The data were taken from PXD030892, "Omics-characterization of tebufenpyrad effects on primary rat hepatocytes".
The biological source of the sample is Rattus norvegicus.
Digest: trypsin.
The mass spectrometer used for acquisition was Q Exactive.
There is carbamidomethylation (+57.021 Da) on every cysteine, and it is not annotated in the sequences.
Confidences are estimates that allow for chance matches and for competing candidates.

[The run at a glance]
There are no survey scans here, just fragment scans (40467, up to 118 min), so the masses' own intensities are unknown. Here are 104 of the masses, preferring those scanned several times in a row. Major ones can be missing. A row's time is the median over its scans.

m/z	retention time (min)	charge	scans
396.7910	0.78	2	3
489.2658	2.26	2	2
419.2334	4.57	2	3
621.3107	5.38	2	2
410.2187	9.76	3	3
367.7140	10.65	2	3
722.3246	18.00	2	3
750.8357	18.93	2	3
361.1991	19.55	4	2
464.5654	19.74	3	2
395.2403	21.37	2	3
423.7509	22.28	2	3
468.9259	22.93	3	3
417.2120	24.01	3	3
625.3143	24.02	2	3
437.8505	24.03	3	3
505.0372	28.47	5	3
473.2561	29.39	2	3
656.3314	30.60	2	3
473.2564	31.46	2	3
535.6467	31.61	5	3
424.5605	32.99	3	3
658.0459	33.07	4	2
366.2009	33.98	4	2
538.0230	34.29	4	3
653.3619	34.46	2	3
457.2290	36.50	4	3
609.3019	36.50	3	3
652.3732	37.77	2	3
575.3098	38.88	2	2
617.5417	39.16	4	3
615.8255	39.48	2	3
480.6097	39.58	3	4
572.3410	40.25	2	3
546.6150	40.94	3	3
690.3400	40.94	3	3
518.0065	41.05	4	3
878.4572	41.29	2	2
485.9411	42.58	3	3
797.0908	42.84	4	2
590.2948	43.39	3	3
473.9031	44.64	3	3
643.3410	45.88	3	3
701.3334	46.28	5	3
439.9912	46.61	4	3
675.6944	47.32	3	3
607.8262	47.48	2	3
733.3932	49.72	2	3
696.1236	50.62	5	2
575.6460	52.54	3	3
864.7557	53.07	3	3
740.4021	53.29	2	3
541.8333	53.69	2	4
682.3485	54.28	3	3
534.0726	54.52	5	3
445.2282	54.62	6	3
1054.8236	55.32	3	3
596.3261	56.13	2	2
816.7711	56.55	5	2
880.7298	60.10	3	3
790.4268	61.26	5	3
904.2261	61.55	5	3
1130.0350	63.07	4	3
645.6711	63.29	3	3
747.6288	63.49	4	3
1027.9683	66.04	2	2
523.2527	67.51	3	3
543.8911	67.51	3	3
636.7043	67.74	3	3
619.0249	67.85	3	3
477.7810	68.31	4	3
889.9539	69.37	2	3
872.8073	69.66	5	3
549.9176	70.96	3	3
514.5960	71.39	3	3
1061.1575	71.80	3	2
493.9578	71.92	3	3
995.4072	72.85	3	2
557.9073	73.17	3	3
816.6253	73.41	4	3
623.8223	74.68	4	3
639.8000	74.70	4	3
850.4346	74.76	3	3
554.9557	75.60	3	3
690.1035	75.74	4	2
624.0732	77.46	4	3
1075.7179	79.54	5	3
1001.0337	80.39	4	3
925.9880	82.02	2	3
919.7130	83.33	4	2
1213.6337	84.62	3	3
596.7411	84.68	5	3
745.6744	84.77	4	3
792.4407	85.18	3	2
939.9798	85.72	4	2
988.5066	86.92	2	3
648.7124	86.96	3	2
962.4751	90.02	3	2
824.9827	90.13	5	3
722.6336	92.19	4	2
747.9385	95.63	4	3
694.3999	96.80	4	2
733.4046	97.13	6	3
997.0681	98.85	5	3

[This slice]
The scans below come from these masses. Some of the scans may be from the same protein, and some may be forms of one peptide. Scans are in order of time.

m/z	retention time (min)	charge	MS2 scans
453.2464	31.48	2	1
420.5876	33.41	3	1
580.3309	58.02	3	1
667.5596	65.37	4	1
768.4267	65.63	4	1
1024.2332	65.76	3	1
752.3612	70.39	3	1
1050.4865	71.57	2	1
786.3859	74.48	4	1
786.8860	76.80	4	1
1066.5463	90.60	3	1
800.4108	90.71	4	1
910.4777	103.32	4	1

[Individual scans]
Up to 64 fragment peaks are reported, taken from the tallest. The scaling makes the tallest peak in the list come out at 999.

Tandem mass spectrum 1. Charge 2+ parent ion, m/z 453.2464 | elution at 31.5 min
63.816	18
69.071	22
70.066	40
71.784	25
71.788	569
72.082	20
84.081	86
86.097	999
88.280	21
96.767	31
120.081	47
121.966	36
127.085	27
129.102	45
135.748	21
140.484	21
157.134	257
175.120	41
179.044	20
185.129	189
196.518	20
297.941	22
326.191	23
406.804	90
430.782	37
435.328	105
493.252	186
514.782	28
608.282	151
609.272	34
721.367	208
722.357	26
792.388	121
Interpretation: IAIDNGFR
Assignment confidence: 99%
Also possible: n/a
Fragment matches:
ion	m/z
Imm-L/I	86.097
Imm-F	120.081
a2	157.134
y1	175.120
b2	185.129
y4	493.252
y5	608.282
y6	721.367

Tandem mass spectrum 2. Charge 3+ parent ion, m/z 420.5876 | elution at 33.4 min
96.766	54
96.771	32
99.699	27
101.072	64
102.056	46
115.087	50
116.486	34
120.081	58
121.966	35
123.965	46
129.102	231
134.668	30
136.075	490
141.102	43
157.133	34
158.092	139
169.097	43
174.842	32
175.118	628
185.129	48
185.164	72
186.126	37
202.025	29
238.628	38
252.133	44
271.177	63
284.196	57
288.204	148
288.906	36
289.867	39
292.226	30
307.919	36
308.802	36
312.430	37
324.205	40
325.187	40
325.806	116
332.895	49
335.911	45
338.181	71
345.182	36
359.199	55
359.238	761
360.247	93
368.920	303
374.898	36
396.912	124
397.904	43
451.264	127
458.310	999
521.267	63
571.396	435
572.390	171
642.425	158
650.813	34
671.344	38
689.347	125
Interpretation: YKQTPALVALR
Assignment confidence: 99%
Also possible: n/a
Fragment matches:
ion	m/z
Imm-Q	101.072
Imm-Y	136.075
int PA-CO	141.102
int AL-CO	157.133
y1-NH3	158.092
int PA	169.097
y1	175.118
int AL	185.129
b4-H2O++	252.133
y2-NH3	271.177
int ALV	284.196
y2	288.204
b6++	345.182
y3	359.238
b8++	451.264
y4	458.310
b4	521.267
y5	571.396
y6	642.425
b6-H2O	671.344

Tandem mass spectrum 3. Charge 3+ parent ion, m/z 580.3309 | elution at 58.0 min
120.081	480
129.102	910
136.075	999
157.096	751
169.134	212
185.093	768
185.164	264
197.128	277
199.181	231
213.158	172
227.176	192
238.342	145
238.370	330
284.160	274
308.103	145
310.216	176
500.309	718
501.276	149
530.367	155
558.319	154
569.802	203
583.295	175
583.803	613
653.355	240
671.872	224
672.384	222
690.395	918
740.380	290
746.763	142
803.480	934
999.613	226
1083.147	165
Interpretation: SPVLLDDPVLCAIAKK
Assignment confidence: 90%
Also possible: n/a
Fragment matches:
ion	m/z
y1-H2O	129.102
a2	157.096
int PV-CO	169.134
b2	185.093
int VL-CO	185.164
int PV	197.128
int LL-CO	199.181
int VL	213.158
int LL	227.176
b3	284.160
y9++	500.309
y5	530.367
y12++	671.872
y6	690.395
b7	740.380
y7	803.480
y9	999.613

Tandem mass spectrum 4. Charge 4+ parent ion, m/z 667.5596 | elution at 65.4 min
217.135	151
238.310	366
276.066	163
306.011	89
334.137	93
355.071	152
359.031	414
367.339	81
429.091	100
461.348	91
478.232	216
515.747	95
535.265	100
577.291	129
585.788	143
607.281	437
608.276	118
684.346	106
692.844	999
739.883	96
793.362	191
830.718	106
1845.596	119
Interpretation: DEHGKLLFETVDICDTWEAMEK via the M+1 peak
Assignment confidence: 90%
Also possible: n/a
Fragment matches:
ion	m/z
int CD	276.066
y4	478.232
b9++	535.265
b10-NH3++	577.291
b10++	585.788
y5	607.281
b12++	692.844
y6	793.362

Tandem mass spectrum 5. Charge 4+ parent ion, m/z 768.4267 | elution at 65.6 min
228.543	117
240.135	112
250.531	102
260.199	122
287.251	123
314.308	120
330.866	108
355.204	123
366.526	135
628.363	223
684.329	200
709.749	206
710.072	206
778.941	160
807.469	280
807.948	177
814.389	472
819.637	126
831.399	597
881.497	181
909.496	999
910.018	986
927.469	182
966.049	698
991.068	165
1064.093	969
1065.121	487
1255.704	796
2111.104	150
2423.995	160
Interpretation: VALNDGNFIPVLGFGTTVPEKVAKDEVIK
Assignment confidence: 90%
Also possible: n/a
Fragment matches:
ion	m/z
y2	260.199
y11++	628.363
b7	684.329
y20+++	709.749
y14++	778.941
y15++	807.469
b8-NH3	814.389
b8	831.399
y17++	909.496
b9-NH3	927.469
y18++	966.049
y20++	1064.093
y11	1255.704

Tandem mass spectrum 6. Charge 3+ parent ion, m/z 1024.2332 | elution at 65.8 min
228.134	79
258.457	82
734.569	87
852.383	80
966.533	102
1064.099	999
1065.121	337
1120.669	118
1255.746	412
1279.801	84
Interpretation: VALNDGNFIPVLGFGTTVPEKVAKDEVIK
Assignment confidence: 60%
Also possible: n/a
Fragment matches:
ion	m/z
int LN	228.134
y20++	1064.099
y21++	1120.669
y11	1255.746

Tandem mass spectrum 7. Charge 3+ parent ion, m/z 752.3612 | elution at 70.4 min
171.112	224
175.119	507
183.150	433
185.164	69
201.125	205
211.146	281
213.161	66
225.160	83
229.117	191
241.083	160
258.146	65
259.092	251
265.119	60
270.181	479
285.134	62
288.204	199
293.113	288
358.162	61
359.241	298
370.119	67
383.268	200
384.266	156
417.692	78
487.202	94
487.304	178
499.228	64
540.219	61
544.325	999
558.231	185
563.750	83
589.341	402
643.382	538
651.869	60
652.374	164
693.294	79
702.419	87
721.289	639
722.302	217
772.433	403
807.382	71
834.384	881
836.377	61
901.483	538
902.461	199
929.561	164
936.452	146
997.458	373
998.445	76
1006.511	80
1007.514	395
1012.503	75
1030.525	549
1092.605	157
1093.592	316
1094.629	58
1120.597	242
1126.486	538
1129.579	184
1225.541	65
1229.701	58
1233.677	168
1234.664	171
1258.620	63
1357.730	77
Interpretation: HFDSAYLYEVEEEVGQAIR
Assignment confidence: 99%
Also possible: n/a
Fragment matches:
ion	m/z
y1	175.119
int EV-CO	201.125
int EV	229.117
int EE-H2O	241.083
int EE	259.092
int YE-CO	265.119
b2	285.134
y2	288.204
int YE	293.113
int EVE	358.162
y3	359.241
b7++	417.692
b4	487.202
y4	487.304
b8++	499.228
b5-H2O	540.219
y5	544.325
b5	558.231
b9++	563.750
y6	643.382
b6	721.289
y7	772.433
b7	834.384
y8	901.483
b8	997.458
y9-H2O	1012.503
y9	1030.525
b9	1126.486
y10	1129.579
b10	1225.541
y11	1258.620

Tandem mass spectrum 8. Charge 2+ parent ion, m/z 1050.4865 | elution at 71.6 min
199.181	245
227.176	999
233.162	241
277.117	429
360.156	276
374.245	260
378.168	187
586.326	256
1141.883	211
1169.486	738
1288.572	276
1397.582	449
Interpretation: LLFETVDICDTWEAMEK
Assignment confidence: 60%
Also possible: n/a
Fragment matches:
ion	m/z
a2	199.181
b2	227.176
int FE	277.117
int FET-H2O	360.156
b3	374.245
int FET	378.168
b5-H2O	586.326
y11	1397.582

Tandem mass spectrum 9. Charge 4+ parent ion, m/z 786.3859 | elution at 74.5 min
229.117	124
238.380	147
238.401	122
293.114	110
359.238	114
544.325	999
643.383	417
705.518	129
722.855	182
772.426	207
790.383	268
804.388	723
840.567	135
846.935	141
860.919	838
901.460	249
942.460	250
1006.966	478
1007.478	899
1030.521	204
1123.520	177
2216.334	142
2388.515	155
Interpretation: IAIDNGFRHFDSAYLYEVEEEVGQAIR via the M+1 peak
Assignment confidence: 90%
Also possible: n/a
Fragment matches:
ion	m/z
int ID	229.117
int YE	293.114
y3	359.238
y5	544.325
y6	643.383
b13++	722.855
y7	772.426
b14++	804.388
b15++	860.919
y8	901.460
b16++	942.460
b17++	1006.966
y9	1030.521

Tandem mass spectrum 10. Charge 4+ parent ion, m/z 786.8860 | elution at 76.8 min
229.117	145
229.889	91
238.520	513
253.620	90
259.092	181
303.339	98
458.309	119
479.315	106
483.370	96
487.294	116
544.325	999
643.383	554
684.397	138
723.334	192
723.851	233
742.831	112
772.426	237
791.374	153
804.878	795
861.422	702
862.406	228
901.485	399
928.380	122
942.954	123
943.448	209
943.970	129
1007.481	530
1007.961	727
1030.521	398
Interpretation: IAIDN(deam)GFRHFDSAYLYEVEEEVGQAIR via the M+2 peak
Assignment confidence: 90%
Also possible: n/a
Fragment matches:
ion	m/z
int ID	229.117
int EE	259.092
y4	487.294
y5	544.325
y6	643.383
b13++	723.334
y7	772.426
b14++	804.878
b15++	861.422
y8	901.485
b16++	942.954
b16++ isotope	943.448
b17++	1007.481
y9	1030.521

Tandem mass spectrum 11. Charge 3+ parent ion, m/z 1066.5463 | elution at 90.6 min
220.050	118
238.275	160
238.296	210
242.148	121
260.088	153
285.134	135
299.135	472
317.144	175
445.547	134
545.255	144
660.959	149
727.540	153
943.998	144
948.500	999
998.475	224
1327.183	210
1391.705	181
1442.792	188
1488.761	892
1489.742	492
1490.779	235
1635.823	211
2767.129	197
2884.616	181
Interpretation: STQLDYVDLYIIHFPMALQPGDIFFPR via the M+1 peak
Assignment confidence: 60%
Also possible: n/a
Fragment matches:
ion	m/z
int QL	242.148
int HF	285.134
b3-H2O	299.135
b3	317.144
b5	545.255
y8	948.500
y12	1391.705
y13	1488.761
y14	1635.823

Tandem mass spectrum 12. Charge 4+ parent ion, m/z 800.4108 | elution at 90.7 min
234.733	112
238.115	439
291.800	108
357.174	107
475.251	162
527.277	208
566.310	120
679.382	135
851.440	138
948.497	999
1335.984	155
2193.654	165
Interpretation: STQLDYVDLYIIHFPMALQPGDIFFPR via the M+2 peak
Assignment confidence: 60%
Also possible: n/a
Fragment matches:
ion	m/z
int QLD	357.174
y4	566.310
y5	679.382
y7	851.440
y8	948.497

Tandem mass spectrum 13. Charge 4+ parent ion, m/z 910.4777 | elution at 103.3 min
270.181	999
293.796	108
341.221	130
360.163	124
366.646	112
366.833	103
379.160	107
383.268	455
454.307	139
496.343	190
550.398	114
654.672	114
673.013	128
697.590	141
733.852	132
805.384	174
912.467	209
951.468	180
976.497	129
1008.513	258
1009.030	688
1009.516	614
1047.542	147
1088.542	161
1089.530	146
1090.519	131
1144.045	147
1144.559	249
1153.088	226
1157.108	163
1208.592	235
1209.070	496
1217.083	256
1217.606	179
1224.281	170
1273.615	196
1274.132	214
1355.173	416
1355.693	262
Interpretation: unidentified

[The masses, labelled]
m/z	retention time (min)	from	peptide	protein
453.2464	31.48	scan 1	IAIDNGFR	Akr1c9
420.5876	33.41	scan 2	YKQTPALVALR	Akr1c9
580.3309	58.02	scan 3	SPVLLDDPVLCAIAKK	Akr1c9
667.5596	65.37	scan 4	DEHGKLLFETVDICDTWEAMEK via the M+1 peak	Akr1c9
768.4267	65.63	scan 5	VALNDGNFIPVLGFGTTVPEKVAKDEVIK	Akr1c9
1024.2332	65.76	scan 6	VALNDGNFIPVLGFGTTVPEKVAKDEVIK (uncertain)	Akr1c9, if the peptide is right
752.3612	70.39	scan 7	HFDSAYLYEVEEEVGQAIR	Akr1c9
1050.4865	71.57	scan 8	LLFETVDICDTWEAMEK (uncertain)	Akr1c9, if the peptide is right
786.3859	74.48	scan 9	IAIDNGFRHFDSAYLYEVEEEVGQAIR via the M+1 peak	Akr1c9
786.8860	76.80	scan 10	IAIDN(deam)GFRHFDSAYLYEVEEEVGQAIR via the M+2 peak	Akr1c9
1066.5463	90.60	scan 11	STQLDYVDLYIIHFPMALQPGDIFFPR via the M+1 peak (uncertain)	Akr1c9, if the peptide is right
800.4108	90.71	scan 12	STQLDYVDLYIIHFPMALQPGDIFFPR via the M+2 peak (uncertain)	Akr1c9, if the peptide is right
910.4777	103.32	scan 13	no label	-

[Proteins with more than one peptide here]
- Scans 1, 2, 3, 4, 5, 7, 9 and 10: 7 peptides of 3-alpha-hydroxysteroid dehydrogenase (Akr1c9, P23457). These scans cover residues 8-36, 40-66, 132-153 and 232-258 of its 322 residues. Scans 6, 8, 11 and 12 may belong here too.